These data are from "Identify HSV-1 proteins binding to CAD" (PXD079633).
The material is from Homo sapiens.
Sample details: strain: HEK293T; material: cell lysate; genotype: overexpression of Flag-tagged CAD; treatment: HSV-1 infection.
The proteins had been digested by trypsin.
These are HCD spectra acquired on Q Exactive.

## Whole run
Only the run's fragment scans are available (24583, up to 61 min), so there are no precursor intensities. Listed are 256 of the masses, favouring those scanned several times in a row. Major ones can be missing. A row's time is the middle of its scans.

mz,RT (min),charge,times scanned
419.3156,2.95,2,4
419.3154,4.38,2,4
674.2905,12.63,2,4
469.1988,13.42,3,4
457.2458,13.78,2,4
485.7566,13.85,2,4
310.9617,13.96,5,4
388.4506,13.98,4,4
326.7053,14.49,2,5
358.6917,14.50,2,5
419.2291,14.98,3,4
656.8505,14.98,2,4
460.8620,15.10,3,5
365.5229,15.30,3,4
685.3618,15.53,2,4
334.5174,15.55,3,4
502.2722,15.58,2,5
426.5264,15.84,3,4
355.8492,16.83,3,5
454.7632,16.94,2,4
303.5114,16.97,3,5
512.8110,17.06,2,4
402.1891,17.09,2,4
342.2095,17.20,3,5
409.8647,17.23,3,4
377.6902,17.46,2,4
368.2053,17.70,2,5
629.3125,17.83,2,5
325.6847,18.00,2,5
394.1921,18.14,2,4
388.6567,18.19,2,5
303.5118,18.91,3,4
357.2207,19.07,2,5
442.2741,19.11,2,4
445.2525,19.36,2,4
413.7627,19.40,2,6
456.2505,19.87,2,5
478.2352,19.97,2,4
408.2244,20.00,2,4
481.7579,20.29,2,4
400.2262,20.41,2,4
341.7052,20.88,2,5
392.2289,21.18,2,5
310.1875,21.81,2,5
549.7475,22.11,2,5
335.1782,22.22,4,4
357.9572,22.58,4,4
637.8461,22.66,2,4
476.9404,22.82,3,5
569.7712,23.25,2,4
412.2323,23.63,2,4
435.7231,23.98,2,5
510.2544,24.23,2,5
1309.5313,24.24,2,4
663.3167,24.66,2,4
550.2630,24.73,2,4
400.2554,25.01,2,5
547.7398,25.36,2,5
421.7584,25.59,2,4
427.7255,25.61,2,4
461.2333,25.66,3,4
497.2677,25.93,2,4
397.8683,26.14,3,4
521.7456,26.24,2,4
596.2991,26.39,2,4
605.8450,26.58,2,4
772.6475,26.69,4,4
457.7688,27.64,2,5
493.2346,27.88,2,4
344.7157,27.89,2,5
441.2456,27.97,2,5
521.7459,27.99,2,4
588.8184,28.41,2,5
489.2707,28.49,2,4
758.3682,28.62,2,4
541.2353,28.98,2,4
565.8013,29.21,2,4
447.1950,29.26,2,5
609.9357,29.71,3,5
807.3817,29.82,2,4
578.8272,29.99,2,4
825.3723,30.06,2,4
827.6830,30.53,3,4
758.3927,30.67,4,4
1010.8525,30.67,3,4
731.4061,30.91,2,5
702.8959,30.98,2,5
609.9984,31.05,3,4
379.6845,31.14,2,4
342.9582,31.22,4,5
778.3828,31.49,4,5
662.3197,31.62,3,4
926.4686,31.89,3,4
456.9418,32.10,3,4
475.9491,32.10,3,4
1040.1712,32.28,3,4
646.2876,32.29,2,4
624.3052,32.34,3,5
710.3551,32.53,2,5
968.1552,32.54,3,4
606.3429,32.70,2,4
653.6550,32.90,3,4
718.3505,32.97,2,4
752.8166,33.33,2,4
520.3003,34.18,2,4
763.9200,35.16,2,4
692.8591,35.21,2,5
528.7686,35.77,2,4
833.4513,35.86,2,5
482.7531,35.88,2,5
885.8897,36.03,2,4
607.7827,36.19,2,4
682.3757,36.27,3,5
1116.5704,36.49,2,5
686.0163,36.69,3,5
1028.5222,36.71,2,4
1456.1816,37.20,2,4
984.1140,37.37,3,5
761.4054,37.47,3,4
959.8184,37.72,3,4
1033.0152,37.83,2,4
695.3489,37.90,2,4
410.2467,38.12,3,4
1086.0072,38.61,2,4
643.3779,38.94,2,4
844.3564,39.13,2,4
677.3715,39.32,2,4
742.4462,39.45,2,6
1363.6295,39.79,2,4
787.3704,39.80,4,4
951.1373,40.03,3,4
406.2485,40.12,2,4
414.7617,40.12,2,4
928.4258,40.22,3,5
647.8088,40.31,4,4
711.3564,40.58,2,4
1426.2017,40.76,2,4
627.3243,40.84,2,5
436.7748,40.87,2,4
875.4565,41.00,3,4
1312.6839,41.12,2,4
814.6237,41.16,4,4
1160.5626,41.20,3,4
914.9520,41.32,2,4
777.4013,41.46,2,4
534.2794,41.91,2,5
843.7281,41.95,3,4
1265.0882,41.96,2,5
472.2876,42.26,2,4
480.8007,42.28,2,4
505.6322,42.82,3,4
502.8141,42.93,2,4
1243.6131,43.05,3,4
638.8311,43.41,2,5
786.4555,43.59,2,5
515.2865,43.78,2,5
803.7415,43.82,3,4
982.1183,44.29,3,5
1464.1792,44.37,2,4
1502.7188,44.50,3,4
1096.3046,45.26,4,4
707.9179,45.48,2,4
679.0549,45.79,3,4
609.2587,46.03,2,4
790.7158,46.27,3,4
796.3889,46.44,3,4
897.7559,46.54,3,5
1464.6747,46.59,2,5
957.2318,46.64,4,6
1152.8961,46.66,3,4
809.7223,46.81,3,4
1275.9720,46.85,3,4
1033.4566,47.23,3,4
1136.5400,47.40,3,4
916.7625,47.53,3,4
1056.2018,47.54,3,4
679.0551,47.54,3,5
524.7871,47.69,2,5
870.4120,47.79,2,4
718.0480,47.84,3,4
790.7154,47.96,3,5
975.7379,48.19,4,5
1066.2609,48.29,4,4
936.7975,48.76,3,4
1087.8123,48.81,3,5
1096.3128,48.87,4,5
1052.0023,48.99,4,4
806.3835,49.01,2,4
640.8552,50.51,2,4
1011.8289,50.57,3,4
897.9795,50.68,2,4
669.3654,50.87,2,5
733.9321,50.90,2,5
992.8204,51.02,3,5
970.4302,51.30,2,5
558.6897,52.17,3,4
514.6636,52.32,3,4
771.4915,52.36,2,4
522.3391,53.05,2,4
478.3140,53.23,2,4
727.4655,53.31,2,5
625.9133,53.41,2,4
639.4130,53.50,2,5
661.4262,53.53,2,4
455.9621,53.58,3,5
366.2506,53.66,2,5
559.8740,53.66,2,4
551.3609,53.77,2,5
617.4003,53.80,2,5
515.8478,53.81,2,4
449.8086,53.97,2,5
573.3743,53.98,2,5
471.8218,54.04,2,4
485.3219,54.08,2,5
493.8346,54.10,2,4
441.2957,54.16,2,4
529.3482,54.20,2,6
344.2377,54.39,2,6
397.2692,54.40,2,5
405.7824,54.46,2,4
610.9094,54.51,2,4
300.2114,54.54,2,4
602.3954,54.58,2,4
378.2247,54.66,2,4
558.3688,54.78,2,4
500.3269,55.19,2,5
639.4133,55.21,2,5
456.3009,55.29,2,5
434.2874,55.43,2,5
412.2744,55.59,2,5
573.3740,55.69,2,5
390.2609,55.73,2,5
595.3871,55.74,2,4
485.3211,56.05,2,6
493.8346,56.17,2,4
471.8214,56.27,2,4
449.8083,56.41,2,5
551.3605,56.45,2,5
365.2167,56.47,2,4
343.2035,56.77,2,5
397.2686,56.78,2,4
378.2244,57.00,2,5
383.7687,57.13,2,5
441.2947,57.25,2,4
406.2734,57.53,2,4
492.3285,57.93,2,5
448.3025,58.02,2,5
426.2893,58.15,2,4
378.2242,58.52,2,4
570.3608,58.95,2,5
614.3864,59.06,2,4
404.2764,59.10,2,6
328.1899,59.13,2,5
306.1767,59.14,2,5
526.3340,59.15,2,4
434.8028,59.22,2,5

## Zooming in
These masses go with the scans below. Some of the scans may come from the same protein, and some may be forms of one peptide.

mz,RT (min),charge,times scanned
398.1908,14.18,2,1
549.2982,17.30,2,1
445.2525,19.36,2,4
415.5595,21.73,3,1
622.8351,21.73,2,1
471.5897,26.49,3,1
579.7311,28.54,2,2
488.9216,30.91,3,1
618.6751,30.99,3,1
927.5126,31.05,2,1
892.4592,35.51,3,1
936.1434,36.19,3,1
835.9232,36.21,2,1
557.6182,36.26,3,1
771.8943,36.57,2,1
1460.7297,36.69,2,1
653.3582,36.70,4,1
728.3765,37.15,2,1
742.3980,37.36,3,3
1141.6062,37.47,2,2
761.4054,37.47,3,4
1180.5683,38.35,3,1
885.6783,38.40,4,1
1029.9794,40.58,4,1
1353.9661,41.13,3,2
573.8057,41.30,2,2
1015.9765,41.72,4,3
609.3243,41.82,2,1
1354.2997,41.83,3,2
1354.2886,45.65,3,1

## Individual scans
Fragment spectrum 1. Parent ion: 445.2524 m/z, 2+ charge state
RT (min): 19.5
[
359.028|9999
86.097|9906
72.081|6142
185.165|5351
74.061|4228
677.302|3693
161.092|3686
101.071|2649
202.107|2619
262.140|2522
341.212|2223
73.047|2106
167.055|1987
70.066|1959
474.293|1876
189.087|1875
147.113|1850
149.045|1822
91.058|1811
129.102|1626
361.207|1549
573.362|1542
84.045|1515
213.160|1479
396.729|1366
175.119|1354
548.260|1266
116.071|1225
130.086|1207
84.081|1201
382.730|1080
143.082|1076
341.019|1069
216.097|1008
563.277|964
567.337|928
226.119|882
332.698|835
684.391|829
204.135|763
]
Assignments:
y1 147.11
y2 262.14
y3 361.21
y4 474.29
y5 573.36
b2 189.09
y1-H2O 129.10
y1-NH3 130.09
y6-NH3 684.39
a1 74.06
a2 161.09
Imm-V 72.08
Imm-Q-NH3 84.05
Imm-K-NH3 84.08
Imm-L/I 86.10
Imm-Q 101.07
Candidates, best first: {"TSQVLVDK": "99%"}
Protein: Multifunctional protein CAD (CAD, P27708)

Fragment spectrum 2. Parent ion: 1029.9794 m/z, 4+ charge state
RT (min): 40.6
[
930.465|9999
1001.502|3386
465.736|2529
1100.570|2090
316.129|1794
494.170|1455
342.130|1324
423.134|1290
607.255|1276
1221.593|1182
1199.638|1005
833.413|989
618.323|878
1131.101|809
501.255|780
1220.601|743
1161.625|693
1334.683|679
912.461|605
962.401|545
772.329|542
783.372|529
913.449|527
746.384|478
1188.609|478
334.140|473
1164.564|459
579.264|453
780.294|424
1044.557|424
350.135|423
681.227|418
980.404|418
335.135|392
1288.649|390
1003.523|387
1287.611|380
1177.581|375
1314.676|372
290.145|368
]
Assignments:
y2 290.15
y5 618.32
y6 746.38
y7 833.41
y8 930.47
y8++ 465.74
y9 1001.50
y9++ 501.26
y10 1100.57
y11 1199.64
y21++ 1131.10
y22++ 1188.61
b3 350.14
b6 681.23
b7 780.29
b9 980.40
y8-H2O 912.46
y8-NH3 913.45
b9-H2O 962.40
YGN internal 335.14
Candidates, best first: {"DAYGNC[+57.0215]VTVC[+57.0215]NMENLDPLGIH[+57.0215]TGESIVVAPSQTLNDR": "25%", "DAYGNC[+57.0215]VTVC[+57.0215]NMENLDPLGIHTGE[+57.0215]SIVVAPSQTLNDR": "5%"}
These differ only in where the modification sits.
Protein: Multifunctional protein CAD (CAD, P27708), if the peptide is right

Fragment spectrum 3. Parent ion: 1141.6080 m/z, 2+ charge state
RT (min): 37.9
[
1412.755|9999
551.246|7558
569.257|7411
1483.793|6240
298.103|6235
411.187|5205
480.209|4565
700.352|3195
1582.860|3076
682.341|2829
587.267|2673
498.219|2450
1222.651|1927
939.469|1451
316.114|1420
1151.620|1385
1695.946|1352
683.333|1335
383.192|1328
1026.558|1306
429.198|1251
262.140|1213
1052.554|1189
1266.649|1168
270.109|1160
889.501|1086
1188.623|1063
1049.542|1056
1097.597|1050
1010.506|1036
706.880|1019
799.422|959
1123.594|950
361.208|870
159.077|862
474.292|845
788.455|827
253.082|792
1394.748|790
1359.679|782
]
Assignments:
y2 262.14
y3 361.21
y4 474.29
y7 788.46
y8 889.50
y9 1026.56
y10 1097.60
y13 1412.76
y13++ 706.88
y14 1483.79
y15 1582.86
y16 1695.95
b2 316.11
b3 429.20
b5 587.27
b6 700.35
b7 799.42
y13-H2O 1394.75
b2-H2O 298.10
b3-H2O 411.19
b4-H2O 498.22
b5-H2O 569.26
b6-H2O 682.34
SA internal 159.08
Candidates, best first: {"EE[+57.0215]LSALVAPAFAHTSQVLVDK": "30%", "E[+57.0215]ELSALVAPAFAHTSQVLVDK": "25%", "[+57.0215]-EELSALVAPAFAHTSQVLVDK": "20%"}
These differ only in where the modification sits.
Protein: Multifunctional protein CAD (CAD, P27708), if the peptide is right

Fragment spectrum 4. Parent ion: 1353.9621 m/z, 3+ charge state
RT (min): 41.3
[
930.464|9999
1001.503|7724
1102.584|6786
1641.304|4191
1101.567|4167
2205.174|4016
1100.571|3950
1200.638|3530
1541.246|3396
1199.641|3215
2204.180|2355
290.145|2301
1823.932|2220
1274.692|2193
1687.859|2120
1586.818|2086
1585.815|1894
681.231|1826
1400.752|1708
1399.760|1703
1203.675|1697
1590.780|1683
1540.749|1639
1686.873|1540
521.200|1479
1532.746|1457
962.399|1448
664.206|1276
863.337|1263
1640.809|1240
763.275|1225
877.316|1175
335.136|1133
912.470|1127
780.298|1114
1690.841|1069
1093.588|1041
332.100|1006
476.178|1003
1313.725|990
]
Assignments:
y2 290.15
y8 930.46
y9 1001.50
y10 1100.57
y11 1199.64
y13 1399.76
y15 1585.82
y16 1686.87
y17 1823.93
y17++ 912.47
y21 2204.18
y21++ 1102.58
y28++ 1540.75
y30++ 1640.81
b5 521.20
b6 681.23
b7 780.30
y21-H2O++ 1093.59
b6-NH3 664.21
b7-NH3 763.28
b8-H2O 863.34
b9-H2O 962.40
GNC[+57.0215] internal 332.10
YGN internal 335.14
y10 iso1 1101.57
y11 iso1 1200.64
y13 iso1 1400.75
y28++ iso1 1541.25
y15 iso1 1586.82
y30++ iso1 1641.30
y21 iso1 2205.17
Candidates, best first: {"DAYGNC[+57.0215]VTVC[+57.0215]NMENLDPLGIHTGESIVVAPSQTLNDR": "90%"}
Protein: Multifunctional protein CAD (CAD, P27708)

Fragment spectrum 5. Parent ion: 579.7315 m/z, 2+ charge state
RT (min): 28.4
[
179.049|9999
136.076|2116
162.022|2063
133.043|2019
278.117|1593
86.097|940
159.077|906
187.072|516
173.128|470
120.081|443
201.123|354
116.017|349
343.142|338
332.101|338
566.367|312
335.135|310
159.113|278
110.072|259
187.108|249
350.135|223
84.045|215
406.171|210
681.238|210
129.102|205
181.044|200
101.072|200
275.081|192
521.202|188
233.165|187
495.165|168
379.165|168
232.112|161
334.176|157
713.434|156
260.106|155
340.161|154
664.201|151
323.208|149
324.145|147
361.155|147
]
Assignments:
y1 179.05
y2 278.12
y3 379.17
b2 187.07
b3 350.14
b5 521.20
y2-H2O 260.11
y3-H2O 361.16
b6-NH3 664.20
a2 159.08
VT-CO internal 173.13
VT internal 201.12
NC[+57.0215] internal 275.08
GNC[+57.0215] internal 332.10
YGN internal 335.14
AYGN internal 406.17
YGNC[+57.0215] internal 495.17
Imm-C(cam) 133.04
Imm-Y 136.08
Candidates, best first: {"DAYGNC[+57.0215]VTVC[+57.0215]": "99%"}
Protein: Multifunctional protein CAD (CAD, P27708)

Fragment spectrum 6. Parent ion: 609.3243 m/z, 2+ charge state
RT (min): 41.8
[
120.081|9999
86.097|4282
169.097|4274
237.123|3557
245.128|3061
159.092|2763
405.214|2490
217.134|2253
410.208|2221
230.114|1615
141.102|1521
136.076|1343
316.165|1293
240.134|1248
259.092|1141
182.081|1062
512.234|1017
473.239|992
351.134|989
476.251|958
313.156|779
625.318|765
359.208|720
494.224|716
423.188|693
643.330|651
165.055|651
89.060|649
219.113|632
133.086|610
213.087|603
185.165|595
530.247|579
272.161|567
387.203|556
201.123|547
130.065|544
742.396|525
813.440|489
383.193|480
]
Assignments:
y2 237.12
y4 405.21
y5 476.25
b2 259.09
b5 530.25
b6 643.33
b7 742.40
b8 813.44
y2-H2O 219.11
y4-H2O 387.20
b5-H2O 512.23
b6-H2O 625.32
AP-CO internal 141.10
AP internal 169.10
LS internal 201.12
APA internal 240.13
LSA internal 272.16
PAF internal 316.17
Imm-L/I 86.10
Imm-F 120.08
Candidates, best first: {"EELSALVAPAFA": "99%"}
Protein: Multifunctional protein CAD (CAD, P27708)

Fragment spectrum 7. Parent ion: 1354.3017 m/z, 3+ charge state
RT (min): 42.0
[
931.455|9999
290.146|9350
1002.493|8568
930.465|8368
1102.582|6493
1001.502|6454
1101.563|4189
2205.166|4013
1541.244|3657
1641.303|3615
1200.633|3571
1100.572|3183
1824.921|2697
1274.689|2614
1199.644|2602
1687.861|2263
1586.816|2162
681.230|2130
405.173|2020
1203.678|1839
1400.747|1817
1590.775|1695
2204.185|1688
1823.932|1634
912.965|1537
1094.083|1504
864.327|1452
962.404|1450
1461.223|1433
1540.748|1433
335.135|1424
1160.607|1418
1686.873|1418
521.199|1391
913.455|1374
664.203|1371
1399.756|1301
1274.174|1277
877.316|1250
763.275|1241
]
Against scan 4, the neutral mass is about 1.02 Da heavier. The peaks in common include scan 4's b5, b6 and y2. Moved by the same mass, divided by the ion's charge: that scan's y15 to 1586.82, y16 to 1687.86, y17 to 1824.92, y17++ to 912.97, y21 to 2205.17.
Assignments:
y2 290.15
y3 405.17
y8 931.46
y9 1002.49
y10 1101.56
y11 1200.63
y13 1400.75
y15 1586.82
y16 1687.86
y17 1824.92
y17++ 912.97
y21 2205.17
y22++ 1160.61
y24++ 1274.17
y27++ 1461.22
y28++ 1541.24
y29++ 1590.78
y30++ 1641.30
b5 521.20
b6 681.23
y8-H2O 913.46
y21-H2O++ 1094.08
b6-NH3 664.20
b7-NH3 763.28
b8-NH3 864.33
b9-H2O 962.40
YGN internal 335.14
Candidates, best first: {"DAYGNC[+57.0215]VTVC[+57.0215]NMENLDPLGIHTGESIVVAPSQTLN[+0.9840]DR": "90%"}
Protein: Multifunctional protein CAD (CAD, P27708)

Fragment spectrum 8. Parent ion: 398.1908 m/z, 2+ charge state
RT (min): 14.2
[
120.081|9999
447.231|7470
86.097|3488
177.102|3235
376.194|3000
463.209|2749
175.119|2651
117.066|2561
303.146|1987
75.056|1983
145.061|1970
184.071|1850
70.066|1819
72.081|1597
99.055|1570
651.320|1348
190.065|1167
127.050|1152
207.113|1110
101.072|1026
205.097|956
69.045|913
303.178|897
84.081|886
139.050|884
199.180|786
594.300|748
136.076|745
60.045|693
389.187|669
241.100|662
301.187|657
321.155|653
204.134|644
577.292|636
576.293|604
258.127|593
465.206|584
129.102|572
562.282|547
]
Assignments:
y1 175.12
y3 376.19
y4 447.23
y5 594.30
y6 651.32
b2 145.06
y5-H2O 576.29
b2-H2O 127.05
b3-H2O 184.07
a2 117.07
parent-H2O++ 389.19
GF-CO internal 177.10
GF internal 205.10
Imm-S 60.05
Imm-F 120.08
Candidates, best first: {"GSGFASNR": "99%"}
Protein: Multifunctional protein CAD (CAD, P27708)

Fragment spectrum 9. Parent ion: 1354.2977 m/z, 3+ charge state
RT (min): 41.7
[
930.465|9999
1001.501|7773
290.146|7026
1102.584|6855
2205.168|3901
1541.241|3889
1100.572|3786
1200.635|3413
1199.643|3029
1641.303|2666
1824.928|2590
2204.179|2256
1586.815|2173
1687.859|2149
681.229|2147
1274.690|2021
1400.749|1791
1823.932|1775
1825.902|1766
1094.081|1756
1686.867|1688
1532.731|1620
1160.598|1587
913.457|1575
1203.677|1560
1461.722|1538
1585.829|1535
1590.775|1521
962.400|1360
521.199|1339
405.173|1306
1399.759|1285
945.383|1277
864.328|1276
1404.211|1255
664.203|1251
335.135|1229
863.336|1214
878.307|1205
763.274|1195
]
Same precursor as scan 7 and at about the same time. A modification may sit on another residue here, which would move the fragments between the two sites. The peaks in common include scan 7's b5, b6, y2, y28++, y29++ and y30++.
Assignments:
y2 290.15
y8 930.47
y9 1001.50
y10 1100.57
y11 1199.64
y13 1399.76
y15 1585.83
y16 1686.87
y17 1823.93
y21 2204.18
y21++ 1102.58
y26++ 1404.21
y28++ 1541.24
y29++ 1590.78
y30++ 1641.30
b5 521.20
b6 681.23
y21-NH3++ 1094.08
y28-NH3++ 1532.73
b6-NH3 664.20
b7-NH3 763.27
b8-H2O 863.34
b8-NH3 864.33
b9-H2O 962.40
YGN internal 335.14
y16 iso1 1687.86
y17 iso1 1824.93
y21 iso1 2205.17
Candidates, best first: {"DAYGNC[+57.0215]VTVC[+57.0215]NMEN[+0.9840]LDPLGIHTGESIVVAPSQTLNDR": "55%", "DAYGNC[+57.0215]VTVC[+57.0215]N[+0.9840]MENLDPLGIHTGESIVVAPSQTLNDR": "20%"}
These differ only in where the modification sits.
Protein: Multifunctional protein CAD (CAD, P27708), if the peptide is right

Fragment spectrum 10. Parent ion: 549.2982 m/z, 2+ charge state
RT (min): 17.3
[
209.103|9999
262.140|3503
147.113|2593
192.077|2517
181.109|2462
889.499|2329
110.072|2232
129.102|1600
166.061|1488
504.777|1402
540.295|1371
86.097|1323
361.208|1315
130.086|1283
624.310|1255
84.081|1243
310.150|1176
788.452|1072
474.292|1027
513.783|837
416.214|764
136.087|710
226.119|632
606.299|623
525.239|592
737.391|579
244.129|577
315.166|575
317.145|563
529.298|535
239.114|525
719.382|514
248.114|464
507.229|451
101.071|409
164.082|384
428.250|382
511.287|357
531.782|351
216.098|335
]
Relative to scan 1, the neutral mass is about 208.09 Da heavier. Recurring here: scan 1's y1, y2, y3 and y4.
Assignments:
y1 147.11
y2 262.14
y3 361.21
y4 474.29
y7 788.45
y8 889.50
y9++ 513.78
b2 209.10
b3 310.15
b5 525.24
b6 624.31
b7 737.39
y1-H2O 129.10
y1-NH3 130.09
y2-H2O 244.13
y9-H2O++ 504.78
b5-H2O 507.23
b6-H2O 606.30
b7-H2O 719.38
a2 181.11
parent-H2O++ 540.30
SQ internal 216.10
HT internal 239.11
SQV internal 315.17
TSQ internal 317.15
TSQV internal 416.21
SQVL internal 428.25
Imm-K-NH3 84.08
Imm-L/I 86.10
Imm-Q 101.07
Imm-H 110.07
Candidates, best first: {"AHTSQVLVDK": "90%"}
Protein: Multifunctional protein CAD (CAD, P27708)

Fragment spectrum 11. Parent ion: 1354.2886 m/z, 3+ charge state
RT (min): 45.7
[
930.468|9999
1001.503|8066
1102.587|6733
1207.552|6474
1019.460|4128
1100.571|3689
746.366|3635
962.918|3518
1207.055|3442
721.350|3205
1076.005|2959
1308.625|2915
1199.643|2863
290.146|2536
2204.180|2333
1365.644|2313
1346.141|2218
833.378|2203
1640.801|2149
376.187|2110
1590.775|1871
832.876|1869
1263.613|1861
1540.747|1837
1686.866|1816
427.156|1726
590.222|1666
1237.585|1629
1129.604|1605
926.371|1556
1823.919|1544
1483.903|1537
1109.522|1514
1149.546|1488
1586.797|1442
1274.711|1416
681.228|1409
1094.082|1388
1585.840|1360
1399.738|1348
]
Assignments:
y2 290.15
y6 746.37
y8 930.47
y9 1001.50
y10 1100.57
y11 1199.64
y13 1399.74
y15 1585.84
y16 1686.87
y17 1823.92
y21 2204.18
y21++ 1102.59
y28++ 1540.75
y30++ 1640.80
y34+++ 1237.59
b6 681.23
y21-NH3++ 1094.08
Candidates, best first: {"DAYGNC[+57.0215]VTVC[+57.0215]NMENLDPLGIHTGESIVVAPSQTLNDR isolated at M+1": "50%", "DAYGNC[+57.0215]VTVC[+57.0215]NMEN[+0.9840]LDPLGIHTGESIVVAPSQTLNDR": "10%", "DAYGNC[+57.0215]VTVC[+57.0215]N[+0.9840]MENLDPLGIHTGESIVVAPSQTLNDR": "10%", "DAYGN[+0.9840]C[+57.0215]VTVC[+57.0215]NMENLDPLGIHTGESIVVAPSQTLNDR": "10%"}
Protein: Multifunctional protein CAD (CAD, P27708), if the peptide is right

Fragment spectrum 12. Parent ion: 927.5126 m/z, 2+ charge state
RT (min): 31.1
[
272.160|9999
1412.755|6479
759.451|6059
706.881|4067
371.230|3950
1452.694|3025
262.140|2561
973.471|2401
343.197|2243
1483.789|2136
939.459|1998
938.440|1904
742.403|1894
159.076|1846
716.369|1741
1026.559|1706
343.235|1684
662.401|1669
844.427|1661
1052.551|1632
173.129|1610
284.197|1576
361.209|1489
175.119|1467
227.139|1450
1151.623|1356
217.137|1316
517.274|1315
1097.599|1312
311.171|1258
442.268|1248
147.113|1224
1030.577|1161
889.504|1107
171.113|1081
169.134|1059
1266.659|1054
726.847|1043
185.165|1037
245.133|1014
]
Against scan 10, the neutral mass is about 756.43 Da heavier. The peaks in common include that scan's y1, y2, y3 and y8.
Assignments:
y1 147.11
y2 262.14
y3 361.21
y8 889.50
y9 1026.56
y10 1097.60
y13 1412.76
y13++ 706.88
y14 1483.79
y14++ 742.40
b2 159.08
b3 272.16
b4 371.23
b5 442.27
y3-H2O 343.20
a4 343.24
VA internal 171.11
ALV internal 284.20
Candidates, best first: {"SALVAPAFAHTSQVLVDK": "99%"}
Protein: Multifunctional protein CAD (CAD, P27708)

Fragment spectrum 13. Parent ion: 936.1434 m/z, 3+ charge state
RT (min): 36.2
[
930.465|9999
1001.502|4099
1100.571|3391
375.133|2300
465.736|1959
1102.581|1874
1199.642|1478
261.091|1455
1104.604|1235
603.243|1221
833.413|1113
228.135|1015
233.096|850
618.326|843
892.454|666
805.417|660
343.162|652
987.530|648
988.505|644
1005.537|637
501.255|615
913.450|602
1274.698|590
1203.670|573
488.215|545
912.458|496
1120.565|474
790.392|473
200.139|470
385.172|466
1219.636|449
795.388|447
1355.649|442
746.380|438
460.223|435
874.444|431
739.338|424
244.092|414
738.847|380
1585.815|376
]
Against scan 4, this peptide measures about 1253.46 Da lighter. Shared peaks include scan 4's y8, y9, y10, y11, y15, y17++ and y21++.
Assignments:
y5 618.33
y6 746.38
y7 833.41
y8 930.47
y8++ 465.74
y9 1001.50
y9++ 501.26
y10 1100.57
y11 1199.64
y15 1585.82
y17++ 912.46
y21++ 1102.58
y25+++ 892.45
b2 261.09
b3 375.13
b4 488.22
b5 603.24
y19-H2O++ 988.51
b14-H2O++ 738.85
b14-NH3++ 739.34
b15-H2O++ 795.39
a2 233.10
a4 460.22
NL-CO internal 200.14
NL internal 228.14
EN internal 244.09
NLD internal 343.16
Candidates, best first: {"MENLDPLGIHTGESIVVAPSQTLNDR": "99%"}
Protein: Multifunctional protein CAD (CAD, P27708)

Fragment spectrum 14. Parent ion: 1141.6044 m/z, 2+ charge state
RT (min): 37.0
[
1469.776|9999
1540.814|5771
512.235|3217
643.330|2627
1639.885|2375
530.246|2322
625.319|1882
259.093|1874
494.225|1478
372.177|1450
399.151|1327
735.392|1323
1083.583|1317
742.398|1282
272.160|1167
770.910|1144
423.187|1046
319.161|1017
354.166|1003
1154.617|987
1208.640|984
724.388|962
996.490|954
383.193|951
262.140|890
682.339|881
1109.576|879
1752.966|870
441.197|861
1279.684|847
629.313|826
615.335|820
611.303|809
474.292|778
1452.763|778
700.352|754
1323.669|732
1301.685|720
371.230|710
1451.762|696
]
Against scan 6, the neutral mass is about 1064.56 Da heavier. The peaks in common include that scan's b2, b5, b6 and b7. Shifted by that mass: scan 6's y2 to 1301.69 (y11 here), y4 to 1469.78 (y13 here), y5 to 1540.81 (y14 here).
Assignments:
y2 262.14
y4 474.29
y9 1083.58
y10 1154.62
y11 1301.69
y13 1469.78
y13++ 735.39
y14 1540.81
y14++ 770.91
y15 1639.89
y16 1752.97
b2 259.09
b3 372.18
b5 530.25
b6 643.33
b7 742.40
y13-H2O 1451.76
b3-H2O 354.17
b4-H2O 441.20
b5-H2O 512.24
b6-H2O 625.32
b7-H2O 724.39
a6 615.34
LSA internal 272.16
SALV internal 371.23
y13-H2O iso1 1452.76
Candidates, best first: {"EELSALVAPAFAH[+57.0215]TSQVLVDK": "65%"}
Protein: Multifunctional protein CAD (CAD, P27708), if the peptide is right

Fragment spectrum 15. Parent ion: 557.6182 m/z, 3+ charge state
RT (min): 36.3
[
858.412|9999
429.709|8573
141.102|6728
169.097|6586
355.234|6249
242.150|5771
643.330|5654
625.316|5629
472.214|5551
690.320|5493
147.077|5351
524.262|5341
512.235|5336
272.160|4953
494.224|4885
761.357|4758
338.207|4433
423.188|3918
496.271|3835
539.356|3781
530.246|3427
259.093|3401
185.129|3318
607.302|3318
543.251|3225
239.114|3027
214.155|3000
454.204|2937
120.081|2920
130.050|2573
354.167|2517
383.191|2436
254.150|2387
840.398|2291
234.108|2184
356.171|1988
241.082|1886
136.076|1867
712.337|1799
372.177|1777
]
Compared with scan 6, the neutral mass is about 453.20 Da heavier. Recurring here: that scan's b2, b5 and b6. Moved by the same mass: scan 6's y2 to 690.32 (y6 here), y4 to 858.41 (y8 here).
Assignments:
y1 147.08
y2 234.11
y4 472.21
y5 543.25
y6 690.32
y7 761.36
y8 858.41
y8++ 429.71
b2 259.09
b3 372.18
b5 530.25
b6 643.33
y1-NH3 130.05
y4-H2O 454.20
y8-H2O 840.40
b2-H2O 241.08
b3-H2O 354.17
b5-H2O 512.24
b6-H2O 625.32
AP-CO internal 141.10
AP internal 169.10
AL internal 185.13
HT internal 239.11
LSA-H2O internal 254.15
LSA internal 272.16
ALVA internal 355.23
FAH internal 356.17
PAFAH internal 524.26
Imm-F 120.08
Candidates, best first: {"EELSALVAPAFAHTSQ": "99%"}
Protein: Multifunctional protein CAD (CAD, P27708)

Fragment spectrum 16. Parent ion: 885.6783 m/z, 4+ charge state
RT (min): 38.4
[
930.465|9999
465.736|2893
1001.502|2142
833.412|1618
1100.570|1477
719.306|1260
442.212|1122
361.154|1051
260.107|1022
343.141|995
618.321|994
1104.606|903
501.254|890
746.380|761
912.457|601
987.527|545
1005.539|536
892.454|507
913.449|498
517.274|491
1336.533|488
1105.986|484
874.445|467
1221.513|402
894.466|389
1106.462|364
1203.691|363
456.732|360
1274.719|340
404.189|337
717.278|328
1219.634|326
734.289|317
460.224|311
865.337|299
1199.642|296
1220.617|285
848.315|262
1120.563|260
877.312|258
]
Relative to scan 4, this peptide measures about 520.18 Da lighter. Recurring here: scan 4's y8, y9, y10 and y11.
Assignments:
y3 404.19
y4 517.27
y5 618.32
y6 746.38
y7 833.41
y8 930.47
y8++ 465.74
y9 1001.50
y9++ 501.25
y10 1100.57
y11 1199.64
y25+++ 892.45
b2 260.11
b3 361.15
b4 460.22
b7 865.34
b10 1221.51
b11 1336.53
y8-H2O++ 456.73
b3-H2O 343.14
b4-H2O 442.21
b7-NH3 848.32
b20-NH3++ 1105.99
Candidates, best first: {"C[+57.0215]VTVC[+57.0215]NMENLDPLGIHTGESIVVAPSQTLNDR": "99%"}
Protein: Multifunctional protein CAD (CAD, P27708)

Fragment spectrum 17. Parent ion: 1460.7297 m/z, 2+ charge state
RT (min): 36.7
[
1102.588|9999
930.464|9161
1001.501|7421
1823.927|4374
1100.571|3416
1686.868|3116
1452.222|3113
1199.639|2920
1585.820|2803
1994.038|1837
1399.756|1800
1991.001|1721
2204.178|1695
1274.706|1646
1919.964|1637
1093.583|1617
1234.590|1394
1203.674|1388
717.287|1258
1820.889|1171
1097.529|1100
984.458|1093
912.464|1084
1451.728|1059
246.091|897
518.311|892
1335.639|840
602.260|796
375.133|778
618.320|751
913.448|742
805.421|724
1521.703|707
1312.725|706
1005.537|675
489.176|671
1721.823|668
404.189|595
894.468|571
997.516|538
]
Compared with scan 13, the neutral mass is about 114.04 Da heavier. The peaks in common include scan 13's y5, y8, y9, y10, y11, y15, y17++ and y21++. Shifted by that mass: scan 13's b2 to 375.13 (b3 here), b3 to 489.18 (b4 here), b4 to 602.26 (b5 here), b5 to 717.29 (b6 here).
Assignments:
y3 404.19
y5 618.32
y8 930.46
y9 1001.50
y10 1100.57
y11 1199.64
y12 1312.73
y13 1399.76
y15 1585.82
y16 1686.87
y17 1823.93
y17++ 912.46
y19 1994.04
y19++ 997.52
y21 2204.18
y21++ 1102.59
b2 246.09
b3 375.13
b4 489.18
b5 602.26
b6 717.29
b10 1097.53
b11 1234.59
b12 1335.64
b14 1521.70
b16 1721.82
b17 1820.89
b18 1919.96
b19 1991.00
y21-H2O++ 1093.58
parent-H2O++ 1451.73
parent-NH3++ 1452.22
PLGIH internal 518.31
Candidates, best first: {"NMENLDPLGIHTGESIVVAPSQTLNDR": "99%"}
Protein: Multifunctional protein CAD (CAD, P27708)

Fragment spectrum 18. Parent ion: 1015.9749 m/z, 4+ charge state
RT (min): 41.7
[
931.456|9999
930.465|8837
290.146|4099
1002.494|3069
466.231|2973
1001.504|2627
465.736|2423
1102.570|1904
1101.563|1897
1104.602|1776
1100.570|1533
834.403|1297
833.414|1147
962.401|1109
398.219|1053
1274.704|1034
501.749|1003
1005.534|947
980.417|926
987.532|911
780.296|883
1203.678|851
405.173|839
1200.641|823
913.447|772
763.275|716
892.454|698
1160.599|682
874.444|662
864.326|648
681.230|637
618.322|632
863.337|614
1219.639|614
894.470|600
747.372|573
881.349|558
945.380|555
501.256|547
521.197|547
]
Same neutral mass as scan 7, at another charge and at about the same time. The peaks in common include that scan's b6, y2, y3, y8, y9, y10, y11 and y22++.
Assignments:
y2 290.15
y3 405.17
y6 747.37
y7 834.40
y8 931.46
y8++ 466.23
y9 1002.49
y9++ 501.75
y10 1101.56
y11 1200.64
y22++ 1160.60
b5 521.20
b6 681.23
b7 780.30
b8 881.35
b9 980.42
y8-H2O 913.45
b7-NH3 763.28
b8-H2O 863.34
b8-NH3 864.33
b9-H2O 962.40
y10 iso1 1102.57
Candidates, best first: {"DAYGNC[+57.0215]VTVC[+57.0215]NMENLDPLGIHTGESIVVAPSQTLN[+0.9840]DR": "90%"}
Protein: Multifunctional protein CAD (CAD, P27708)

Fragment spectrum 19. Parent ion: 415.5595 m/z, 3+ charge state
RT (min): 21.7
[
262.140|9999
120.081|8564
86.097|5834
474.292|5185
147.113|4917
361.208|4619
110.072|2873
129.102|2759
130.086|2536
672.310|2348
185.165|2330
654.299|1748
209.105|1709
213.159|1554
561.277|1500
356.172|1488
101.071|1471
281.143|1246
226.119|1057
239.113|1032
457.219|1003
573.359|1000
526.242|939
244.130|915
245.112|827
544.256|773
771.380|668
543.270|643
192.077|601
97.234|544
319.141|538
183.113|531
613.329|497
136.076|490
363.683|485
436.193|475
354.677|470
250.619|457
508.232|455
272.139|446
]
Compared with scan 10, the neutral mass is about 147.07 Da heavier. Shared peaks include that scan's y1, y2, y3 and y4. Shifted by that mass: scan 10's b2 to 356.17 (b3 here), b3 to 457.22 (b4 here), b5 to 672.31 (b6 here), b6 to 771.38 (b7 here).
Assignments:
y1 147.11
y2 262.14
y3 361.21
y4 474.29
y5 573.36
b3 356.17
b4 457.22
b5 544.26
b6 672.31
b7 771.38
y1-H2O 129.10
y1-NH3 130.09
y2-H2O 244.13
y2-NH3 245.11
b5-H2O 526.24
b6-H2O 654.30
VL-CO internal 185.17
AH internal 209.11
VL internal 213.16
HT internal 239.11
Imm-L/I 86.10
Imm-Q 101.07
Imm-H 110.07
Imm-F 120.08
Candidates, best first: {"FAHTSQVLVDK": "99%"}
Protein: Multifunctional protein CAD (CAD, P27708)

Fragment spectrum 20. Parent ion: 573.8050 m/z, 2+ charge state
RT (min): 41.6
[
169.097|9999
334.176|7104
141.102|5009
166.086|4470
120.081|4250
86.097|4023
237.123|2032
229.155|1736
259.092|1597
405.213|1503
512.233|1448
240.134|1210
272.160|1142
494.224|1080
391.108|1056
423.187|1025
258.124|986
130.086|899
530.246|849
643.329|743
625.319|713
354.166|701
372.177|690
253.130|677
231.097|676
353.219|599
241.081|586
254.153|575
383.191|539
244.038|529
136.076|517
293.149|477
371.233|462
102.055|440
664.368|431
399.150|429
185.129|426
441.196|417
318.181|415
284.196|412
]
Against scan 6, this peptide measures about 71.04 Da lighter. Shared peaks include scan 6's b2, b5 and b6. Shifted by that mass: scan 6's y2 to 166.09 (y1 here), y4 to 334.18 (y3 here), y5 to 405.21 (y4 here).
Assignments:
y1 166.09
y2 237.12
y3 334.18
y4 405.21
b2 259.09
b3 372.18
b5 530.25
b6 643.33
b2-H2O 241.08
b3-H2O 354.17
b4-H2O 441.20
b5-H2O 512.23
b6-H2O 625.32
a1 102.06
a2 231.10
AP-CO internal 141.10
AP internal 169.10
AL internal 185.13
APA internal 240.13
LSA internal 272.16
ALV internal 284.20
Imm-L/I 86.10
Imm-F 120.08
Candidates, best first: {"EELSALVAPAF": "99%"}
Protein: Multifunctional protein CAD (CAD, P27708)

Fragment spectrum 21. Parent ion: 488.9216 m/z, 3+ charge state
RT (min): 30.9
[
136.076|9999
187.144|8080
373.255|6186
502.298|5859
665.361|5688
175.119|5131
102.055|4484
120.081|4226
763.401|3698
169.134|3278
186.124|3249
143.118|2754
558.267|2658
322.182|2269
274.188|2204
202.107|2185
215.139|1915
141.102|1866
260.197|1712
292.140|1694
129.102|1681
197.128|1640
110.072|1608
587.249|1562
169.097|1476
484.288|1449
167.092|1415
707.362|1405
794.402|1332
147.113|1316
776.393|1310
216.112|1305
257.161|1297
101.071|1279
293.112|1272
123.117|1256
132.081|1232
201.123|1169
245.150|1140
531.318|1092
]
Assignments:
y1 175.12
y2 274.19
y3 373.26
y4 502.30
y5 665.36
y6 794.40
b4 558.27
y2-NH3 257.16
y4-H2O 484.29
y6-H2O 776.39
EY internal 293.11
Imm-E 102.06
Imm-Y 136.08
Candidates, best first: {"[+57.0215]-GWKEIEYEVVR": "65%", "GWK[+57.0215]EIEYEVVR": "10%"}
These differ only in where the modification sits.
Protein: Multifunctional protein CAD (CAD, P27708) (or a close relative), if the peptide is right

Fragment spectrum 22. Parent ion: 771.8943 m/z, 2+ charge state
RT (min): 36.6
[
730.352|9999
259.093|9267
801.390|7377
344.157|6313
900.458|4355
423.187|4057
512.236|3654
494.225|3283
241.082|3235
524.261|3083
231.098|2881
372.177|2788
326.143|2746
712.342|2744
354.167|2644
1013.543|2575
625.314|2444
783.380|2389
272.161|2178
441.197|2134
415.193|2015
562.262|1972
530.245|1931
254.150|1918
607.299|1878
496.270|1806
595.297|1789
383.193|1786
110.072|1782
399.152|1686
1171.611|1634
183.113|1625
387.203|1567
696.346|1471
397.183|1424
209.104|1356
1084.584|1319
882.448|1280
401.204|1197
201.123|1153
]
Compared with scan 15, the neutral mass is about 128.06 Da lighter. Shared peaks include that scan's b2, b3 and b5. Shifted by that mass: that scan's y4 to 344.16 (y3 here), y5 to 415.19 (y4 here), y6 to 562.26 (y5 here), y8 to 730.35 (y7 here).
Assignments:
y3 344.16
y4 415.19
y5 562.26
y7 730.35
y8 801.39
y9 900.46
y10 1013.54
y11 1084.58
y12 1171.61
b2 259.09
b3 372.18
b5 530.25
y3-H2O 326.14
y4-H2O 397.18
y7-H2O 712.34
y8-H2O 783.38
y9-H2O 882.45
b2-H2O 241.08
b3-H2O 354.17
b4-H2O 441.20
b5-H2O 512.24
b6-H2O 625.31
a2 231.10
LS-H2O internal 183.11
LS internal 201.12
AH internal 209.10
LSA-H2O internal 254.15
LSA internal 272.16
APAF internal 387.20
ELSA internal 401.20
PAFAH internal 524.26
Imm-H 110.07
Candidates, best first: {"EELSALVAPAFAHTS": "99%"}
Protein: Multifunctional protein CAD (CAD, P27708)

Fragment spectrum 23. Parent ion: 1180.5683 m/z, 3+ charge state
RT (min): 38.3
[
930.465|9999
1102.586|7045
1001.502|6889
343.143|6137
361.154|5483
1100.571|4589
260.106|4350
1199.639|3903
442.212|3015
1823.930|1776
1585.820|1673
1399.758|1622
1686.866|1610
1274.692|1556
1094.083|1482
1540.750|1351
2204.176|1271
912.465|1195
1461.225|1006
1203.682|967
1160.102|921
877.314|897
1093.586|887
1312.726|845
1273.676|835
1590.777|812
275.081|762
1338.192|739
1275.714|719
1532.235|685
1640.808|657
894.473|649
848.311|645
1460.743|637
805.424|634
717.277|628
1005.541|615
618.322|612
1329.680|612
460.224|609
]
Same neutral mass as scan 16, in a different charge state and at about the same time. The peaks in common include that scan's b2, b3, b4, y5, y8, y9, y10 and y11.
Assignments:
y5 618.32
y8 930.47
y9 1001.50
y10 1100.57
y11 1199.64
y12 1312.73
y13 1399.76
y15 1585.82
y16 1686.87
y17 1823.93
y17++ 912.47
y21 2204.18
y21++ 1102.59
y22++ 1160.10
y24++ 1273.68
y25++ 1338.19
y27++ 1460.74
y28++ 1540.75
y30++ 1640.81
b2 260.11
b3 361.15
b4 460.22
y21-H2O++ 1093.59
y21-NH3++ 1094.08
y25-NH3++ 1329.68
y28-NH3++ 1532.24
b3-H2O 343.14
b4-H2O 442.21
b6-NH3 717.28
b7-NH3 848.31
C[+57.0215]N internal 275.08
Candidates, best first: {"C[+57.0215]VTVC[+57.0215]NMENLDPLGIHTGESIVVAPSQTLNDR": "99%"}
Protein: Multifunctional protein CAD (CAD, P27708)

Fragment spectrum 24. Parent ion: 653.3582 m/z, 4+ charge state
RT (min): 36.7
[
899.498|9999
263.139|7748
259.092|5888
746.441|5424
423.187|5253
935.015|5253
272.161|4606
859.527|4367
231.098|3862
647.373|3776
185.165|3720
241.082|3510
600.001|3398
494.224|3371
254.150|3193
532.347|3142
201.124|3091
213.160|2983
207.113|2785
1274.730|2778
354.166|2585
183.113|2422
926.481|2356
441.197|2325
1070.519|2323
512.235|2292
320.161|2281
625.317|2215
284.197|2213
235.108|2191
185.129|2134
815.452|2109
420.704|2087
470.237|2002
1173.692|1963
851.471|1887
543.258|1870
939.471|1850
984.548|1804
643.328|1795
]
Assignments:
y4 532.35
y5 647.37
y6 746.44
y7 859.53
y10 1173.69
y11 1274.73
y14++ 815.45
y16++ 899.50
y16+++ 600.00
y17++ 935.02
y18++ 984.55
b2 259.09
b6 643.33
b2-H2O 241.08
b3-H2O 354.17
b4-H2O 441.20
b5-H2O 512.24
b6-H2O 625.32
a2 231.10
LS-H2O internal 183.11
AL internal 185.13
LV-CO internal 185.17
LS internal 201.12
LV internal 213.16
LSA-H2O internal 254.15
LSA internal 272.16
ALV internal 284.20
Candidates, best first: {"EELSALVAPAFAHTSQVLVDK[+57.0215]SLK": "35%"}
Protein: Multifunctional protein CAD (CAD, P27708), if the peptide is right

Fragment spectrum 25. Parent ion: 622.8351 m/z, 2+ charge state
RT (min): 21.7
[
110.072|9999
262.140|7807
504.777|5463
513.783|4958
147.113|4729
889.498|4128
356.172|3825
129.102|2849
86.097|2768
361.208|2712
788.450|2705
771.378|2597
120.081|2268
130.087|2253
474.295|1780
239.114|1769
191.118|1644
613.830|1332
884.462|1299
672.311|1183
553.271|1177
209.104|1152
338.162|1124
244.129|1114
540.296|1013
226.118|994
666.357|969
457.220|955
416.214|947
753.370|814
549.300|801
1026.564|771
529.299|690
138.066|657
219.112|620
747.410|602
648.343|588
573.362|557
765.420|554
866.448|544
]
Same neutral mass as scan 19, in a different charge state and at about the same time. Shared peaks include scan 19's b4, b6, b7, y1, y2, y3, y4 and y5.
Assignments:
y1 147.11
y2 262.14
y3 361.21
y4 474.30
y5 573.36
y7 788.45
y8 889.50
y9 1026.56
y9++ 513.78
y10++ 549.30
b2 219.11
b3 356.17
b4 457.22
b6 672.31
b7 771.38
b8 884.46
y1-H2O 129.10
y1-NH3 130.09
y2-H2O 244.13
y9-H2O++ 504.78
y10-H2O++ 540.30
b3-H2O 338.16
b7-H2O 753.37
b8-H2O 866.45
a2 191.12
parent-H2O++ 613.83
AH internal 209.10
HT internal 239.11
TSQV internal 416.21
Imm-L/I 86.10
Imm-H 110.07
Imm-F 120.08
Candidates, best first: {"FAHTSQVLVDK": "99%"}
Protein: Multifunctional protein CAD (CAD, P27708)

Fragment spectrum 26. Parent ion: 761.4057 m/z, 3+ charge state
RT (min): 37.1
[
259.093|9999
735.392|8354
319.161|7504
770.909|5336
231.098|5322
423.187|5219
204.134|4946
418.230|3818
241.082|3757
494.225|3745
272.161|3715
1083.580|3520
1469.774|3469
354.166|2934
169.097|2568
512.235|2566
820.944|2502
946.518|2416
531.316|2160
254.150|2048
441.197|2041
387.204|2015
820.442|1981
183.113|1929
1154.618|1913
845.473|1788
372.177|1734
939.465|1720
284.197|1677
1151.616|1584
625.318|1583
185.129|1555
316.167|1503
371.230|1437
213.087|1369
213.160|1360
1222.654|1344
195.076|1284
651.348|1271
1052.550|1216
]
Relative to scan 15, this peptide measures about 611.36 Da heavier. Recurring here: scan 15's b2 and b3. Shifted by that mass, divided by the ion's charge: scan 15's y2 to 845.47 (y7 here), y4 to 1083.58 (y9 here), y5 to 1154.62 (y10 here), y8 to 1469.77 (y13 here), y8++ to 735.39 (y13++ here).
Assignments:
y1 204.13
y2 319.16
y3 418.23
y4 531.32
y7 845.47
y8 946.52
y9 1083.58
y10 1154.62
y11++ 651.35
y13 1469.77
y13++ 735.39
y14++ 770.91
y15++ 820.44
b2 259.09
b3 372.18
b2-H2O 241.08
b3-H2O 354.17
b4-H2O 441.20
b5-H2O 512.24
b6-H2O 625.32
a2 231.10
AP internal 169.10
AL internal 185.13
LV internal 213.16
LSA-H2O internal 254.15
LSA internal 272.16
ALV internal 284.20
PAF internal 316.17
SALV internal 371.23
APAF internal 387.20
y15++ iso1 820.94
Candidates, best first: {"EELSALVAPAFAHTSQVLVDK[+57.0215]": "70%", "EELSALVAPAFAHTSQVLVD[+57.0215]K": "5%"}
These differ only in where the modification sits.
Protein: Multifunctional protein CAD (CAD, P27708), if the peptide is right

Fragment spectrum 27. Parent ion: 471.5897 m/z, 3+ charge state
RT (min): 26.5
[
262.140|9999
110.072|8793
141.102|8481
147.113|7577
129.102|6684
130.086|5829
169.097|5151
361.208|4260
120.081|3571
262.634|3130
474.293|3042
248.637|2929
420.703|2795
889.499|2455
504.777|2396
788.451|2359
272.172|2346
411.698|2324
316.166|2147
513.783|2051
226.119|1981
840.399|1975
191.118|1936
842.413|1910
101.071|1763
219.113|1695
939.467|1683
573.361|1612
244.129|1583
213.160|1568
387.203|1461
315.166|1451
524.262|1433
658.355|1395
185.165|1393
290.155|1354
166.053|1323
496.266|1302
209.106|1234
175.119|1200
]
Against scan 19, this peptide measures about 168.09 Da heavier. Shared peaks include scan 19's y1, y2, y3, y4 and y5. Shifted by that mass: scan 19's b3 to 524.26 (b5 here), b6 to 840.40 (b8 here), b7 to 939.47 (b9 here).
Assignments:
y1 147.11
y2 262.14
y3 361.21
y4 474.29
y5 573.36
y7 788.45
y8 889.50
y9++ 513.78
y12++ 658.36
b2 169.10
b3 316.17
b4 387.20
b5 524.26
b5++ 262.63
b8 840.40
b8++ 420.70
b9 939.47
y1-H2O 129.10
y1-NH3 130.09
y2-H2O 244.13
y9-H2O++ 504.78
b8-H2O++ 411.70
a2 141.10
a5 496.27
VL-CO internal 185.17
AF-CO internal 191.12
VL internal 213.16
AF internal 219.11
SQV internal 315.17
Imm-Q 101.07
Imm-H 110.07
Imm-F 120.08
Candidates, best first: {"PAFAHTSQVLVDK": "99%"}
Protein: Multifunctional protein CAD (CAD, P27708)

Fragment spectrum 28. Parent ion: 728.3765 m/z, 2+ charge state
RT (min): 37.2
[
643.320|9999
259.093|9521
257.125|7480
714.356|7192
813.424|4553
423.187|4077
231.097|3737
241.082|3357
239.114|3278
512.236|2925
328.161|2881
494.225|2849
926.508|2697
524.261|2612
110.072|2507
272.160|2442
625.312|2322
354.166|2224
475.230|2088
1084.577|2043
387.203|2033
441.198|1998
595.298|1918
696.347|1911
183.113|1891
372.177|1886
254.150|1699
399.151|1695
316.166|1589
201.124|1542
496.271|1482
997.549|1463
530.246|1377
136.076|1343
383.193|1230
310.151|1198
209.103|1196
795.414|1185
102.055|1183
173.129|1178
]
Against scan 22, the neutral mass is about 87.04 Da lighter. Shared peaks include scan 22's b2, b3 and b5. Shifted by that mass: that scan's y3 to 257.13 (y2 here), y4 to 328.16 (y3 here), y5 to 475.23 (y4 here), y8 to 714.36 (y7 here), y10 to 926.51 (y9 here).
Assignments:
y2 257.13
y3 328.16
y4 475.23
y7 714.36
y9 926.51
y10 997.55
y11 1084.58
b2 259.09
b3 372.18
b5 530.25
y2-H2O 239.11
y3-H2O 310.15
y7-H2O 696.35
b2-H2O 241.08
b3-H2O 354.17
b4-H2O 441.20
b5-H2O 512.24
a1 102.06
a2 231.10
LS-CO internal 173.13
LS-H2O internal 183.11
LS internal 201.12
AH internal 209.10
LSA-H2O internal 254.15
LSA internal 272.16
PAF internal 316.17
APAF internal 387.20
PAFAH internal 524.26
Imm-H 110.07
Candidates, best first: {"EELSALVAPAFAHT": "99%"}
Protein: Multifunctional protein CAD (CAD, P27708)

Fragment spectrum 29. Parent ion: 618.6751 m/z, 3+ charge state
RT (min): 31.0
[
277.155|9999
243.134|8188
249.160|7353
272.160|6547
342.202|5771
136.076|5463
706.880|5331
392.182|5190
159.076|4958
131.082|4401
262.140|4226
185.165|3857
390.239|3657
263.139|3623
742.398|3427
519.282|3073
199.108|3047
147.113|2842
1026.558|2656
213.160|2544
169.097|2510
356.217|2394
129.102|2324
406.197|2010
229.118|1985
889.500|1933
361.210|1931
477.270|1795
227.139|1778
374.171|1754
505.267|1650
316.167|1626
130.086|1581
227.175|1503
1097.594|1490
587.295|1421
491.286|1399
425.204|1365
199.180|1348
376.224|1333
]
Same neutral mass as scan 12, in a different charge state and at about the same time. Shared peaks include that scan's y1, y2, y3, y8, y9, y10, y13++ and y14++.
Assignments:
y1 147.11
y2 262.14
y3 361.21
y8 889.50
y9 1026.56
y10 1097.59
y13++ 706.88
y14++ 742.40
b2 159.08
b3 272.16
y1-H2O 129.10
y1-NH3 130.09
y9-NH3++ 505.27
a2 131.08
PAF internal 316.17
Candidates, best first: {"SALVAPAFAHTSQVLVDK": "99%"}
Protein: Multifunctional protein CAD (CAD, P27708)

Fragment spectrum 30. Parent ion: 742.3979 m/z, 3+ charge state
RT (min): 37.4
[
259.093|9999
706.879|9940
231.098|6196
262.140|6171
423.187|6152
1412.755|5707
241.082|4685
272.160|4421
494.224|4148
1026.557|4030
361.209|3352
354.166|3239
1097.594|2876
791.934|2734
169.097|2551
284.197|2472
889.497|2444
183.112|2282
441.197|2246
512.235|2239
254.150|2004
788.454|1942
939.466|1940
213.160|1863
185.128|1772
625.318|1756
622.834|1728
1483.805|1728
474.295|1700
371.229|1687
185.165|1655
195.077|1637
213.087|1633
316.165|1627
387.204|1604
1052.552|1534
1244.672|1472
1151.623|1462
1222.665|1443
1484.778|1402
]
Against scan 12, this peptide measures about 371.16 Da heavier. The peaks in common include scan 12's y2, y3, y8, y9, y10, y13, y13++ and y14.
Assignments:
y2 262.14
y3 361.21
y4 474.30
y7 788.45
y8 889.50
y9 1026.56
y10 1097.59
y11 1244.67
y11++ 622.83
y13 1412.76
y13++ 706.88
y14 1483.81
y15++ 791.93
b2 259.09
b2-H2O 241.08
b3-H2O 354.17
b4-H2O 441.20
b5-H2O 512.24
b6-H2O 625.32
a2 231.10
AP internal 169.10
AL internal 185.13
LV-CO internal 185.17
LV internal 213.16
LSA-H2O internal 254.15
LSA internal 272.16
ALV internal 284.20
PAF internal 316.17
SALV internal 371.23
APAF internal 387.20
Candidates, best first: {"EELSALVAPAFAHTSQVLVDK": "99%"}
Protein: Multifunctional protein CAD (CAD, P27708)

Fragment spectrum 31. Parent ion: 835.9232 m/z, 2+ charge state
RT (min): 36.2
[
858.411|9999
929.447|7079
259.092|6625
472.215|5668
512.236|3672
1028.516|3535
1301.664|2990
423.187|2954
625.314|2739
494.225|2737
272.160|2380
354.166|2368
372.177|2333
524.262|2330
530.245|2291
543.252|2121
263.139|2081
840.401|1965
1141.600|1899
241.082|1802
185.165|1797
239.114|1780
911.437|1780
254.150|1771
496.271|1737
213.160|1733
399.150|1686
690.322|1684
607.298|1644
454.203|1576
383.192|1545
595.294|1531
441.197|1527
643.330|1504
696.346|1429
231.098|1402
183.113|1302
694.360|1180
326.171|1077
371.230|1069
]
The same neutral mass as scan 15, in a different charge state and at about the same time. The peaks in common include that scan's b2, b3, b5, b6, y4, y5, y6 and y8.
Assignments:
y4 472.22
y5 543.25
y6 690.32
y8 858.41
y9 929.45
y10 1028.52
y11 1141.60
b2 259.09
b3 372.18
b5 530.25
b6 643.33
y4-H2O 454.20
y8-H2O 840.40
y9-H2O 911.44
b2-H2O 241.08
b3-H2O 354.17
b4-H2O 441.20
b5-H2O 512.24
b6-H2O 625.31
a2 231.10
LV-CO internal 185.17
LV internal 213.16
HT internal 239.11
LSA-H2O internal 254.15
LSA internal 272.16
SALV internal 371.23
PAFAH internal 524.26
Candidates, best first: {"EELSALVAPAFAHTSQ": "99%"}
Protein: Multifunctional protein CAD (CAD, P27708)

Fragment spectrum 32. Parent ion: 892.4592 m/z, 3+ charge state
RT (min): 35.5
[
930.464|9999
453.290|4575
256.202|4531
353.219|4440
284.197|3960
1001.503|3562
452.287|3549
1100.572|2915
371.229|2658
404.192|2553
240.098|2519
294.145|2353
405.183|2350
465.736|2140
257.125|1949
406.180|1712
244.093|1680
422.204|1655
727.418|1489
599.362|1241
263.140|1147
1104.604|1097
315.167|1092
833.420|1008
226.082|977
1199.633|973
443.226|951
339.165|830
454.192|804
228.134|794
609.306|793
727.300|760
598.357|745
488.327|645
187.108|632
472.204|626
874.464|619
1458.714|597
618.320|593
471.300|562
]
Relative to scan 13, the neutral mass is about 131.05 Da lighter. The peaks in common include scan 13's y5, y8, y8++, y9, y10 and y11.
Assignments:
y3 404.19
y5 618.32
y8 930.46
y8++ 465.74
y9 1001.50
y10 1100.57
y11 1199.63
b2 244.09
b4 472.20
b2-H2O 226.08
b3-H2O 339.17
b4-H2O 454.19
b14-H2O 1458.71
LGI internal 284.20
Candidates, best first: {"ENLDPLGIHTGESIVVAPSQTLNDR": "90%"}
Protein: Multifunctional protein CAD (CAD, P27708)

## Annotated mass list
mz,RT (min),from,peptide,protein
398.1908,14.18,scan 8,GSGFASNR,CAD
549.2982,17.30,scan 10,AHTSQVLVDK,CAD
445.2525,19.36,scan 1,TSQVLVDK,CAD
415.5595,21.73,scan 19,FAHTSQVLVDK,CAD
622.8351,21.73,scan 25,FAHTSQVLVDK,CAD
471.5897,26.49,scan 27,PAFAHTSQVLVDK,CAD
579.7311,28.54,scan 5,DAYGNC[+57.0215]VTVC[+57.0215],CAD
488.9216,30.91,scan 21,[+57.0215]-GWKEIEYEVVR (uncertain),"CAD (or a close relative), if the peptide is right"
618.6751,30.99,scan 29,SALVAPAFAHTSQVLVDK,CAD
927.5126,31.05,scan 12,SALVAPAFAHTSQVLVDK,CAD
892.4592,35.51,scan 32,ENLDPLGIHTGESIVVAPSQTLNDR,CAD
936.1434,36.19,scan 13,MENLDPLGIHTGESIVVAPSQTLNDR,CAD
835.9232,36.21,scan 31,EELSALVAPAFAHTSQ,CAD
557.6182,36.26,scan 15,EELSALVAPAFAHTSQ,CAD
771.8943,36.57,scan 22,EELSALVAPAFAHTS,CAD
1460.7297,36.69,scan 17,NMENLDPLGIHTGESIVVAPSQTLNDR,CAD
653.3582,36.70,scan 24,EELSALVAPAFAHTSQVLVDK[+57.0215]SLK (only a guess),"CAD, if the peptide is right"
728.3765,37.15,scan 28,EELSALVAPAFAHT,CAD
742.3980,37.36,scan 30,EELSALVAPAFAHTSQVLVDK,CAD
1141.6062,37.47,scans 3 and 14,EELSALVAPAFAH[+57.0215]TSQVLVDK (uncertain),"CAD, if the peptide is right"
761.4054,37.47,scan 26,EELSALVAPAFAHTSQVLVDK[+57.0215] (uncertain),"CAD, if the peptide is right"
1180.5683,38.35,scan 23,C[+57.0215]VTVC[+57.0215]NMENLDPLGIHTGESIVVAPSQTLNDR,CAD
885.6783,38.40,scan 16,C[+57.0215]VTVC[+57.0215]NMENLDPLGIHTGESIVVAPSQTLNDR,CAD
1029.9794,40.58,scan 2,DAYGNC[+57.0215]VTVC[+57.0215]NMENLDPLGIH[+57.0215]TGESIVVAPSQTLNDR (only a guess),"CAD, if the peptide is right"
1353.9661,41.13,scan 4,DAYGNC[+57.0215]VTVC[+57.0215]NMENLDPLGIHTGESIVVAPSQTLNDR,CAD
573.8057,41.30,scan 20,EELSALVAPAF,CAD
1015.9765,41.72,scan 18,DAYGNC[+57.0215]VTVC[+57.0215]NMENLDPLGIHTGESIVVAPSQTLN[+0.9840]DR,CAD
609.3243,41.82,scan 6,EELSALVAPAFA,CAD
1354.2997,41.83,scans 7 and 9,DAYGNC[+57.0215]VTVC[+57.0215]NMENLDPLGIHTGESIVVAPSQTLN[+0.9840]DR,CAD
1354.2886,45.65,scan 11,DAYGNC[+57.0215]VTVC[+57.0215]NMENLDPLGIHTGESIVVAPSQTLNDR isolated at M+1 (uncertain),"CAD, if the peptide is right"

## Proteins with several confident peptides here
- Scans 1, 4, 5, 6, 7, 8, 10, 12, 13, 15, 16, 17, 18, 19, 20, 22, 23, 25, 27, 28, 29, 30, 31 and 32: 18 peptides of Multifunctional protein CAD (CAD, P27708). These scans cover residues 564-592 and 607-643 of its 2225 residues. Scans 2, 3, 9, 11, 14, 21, 24 and 26 may belong here too.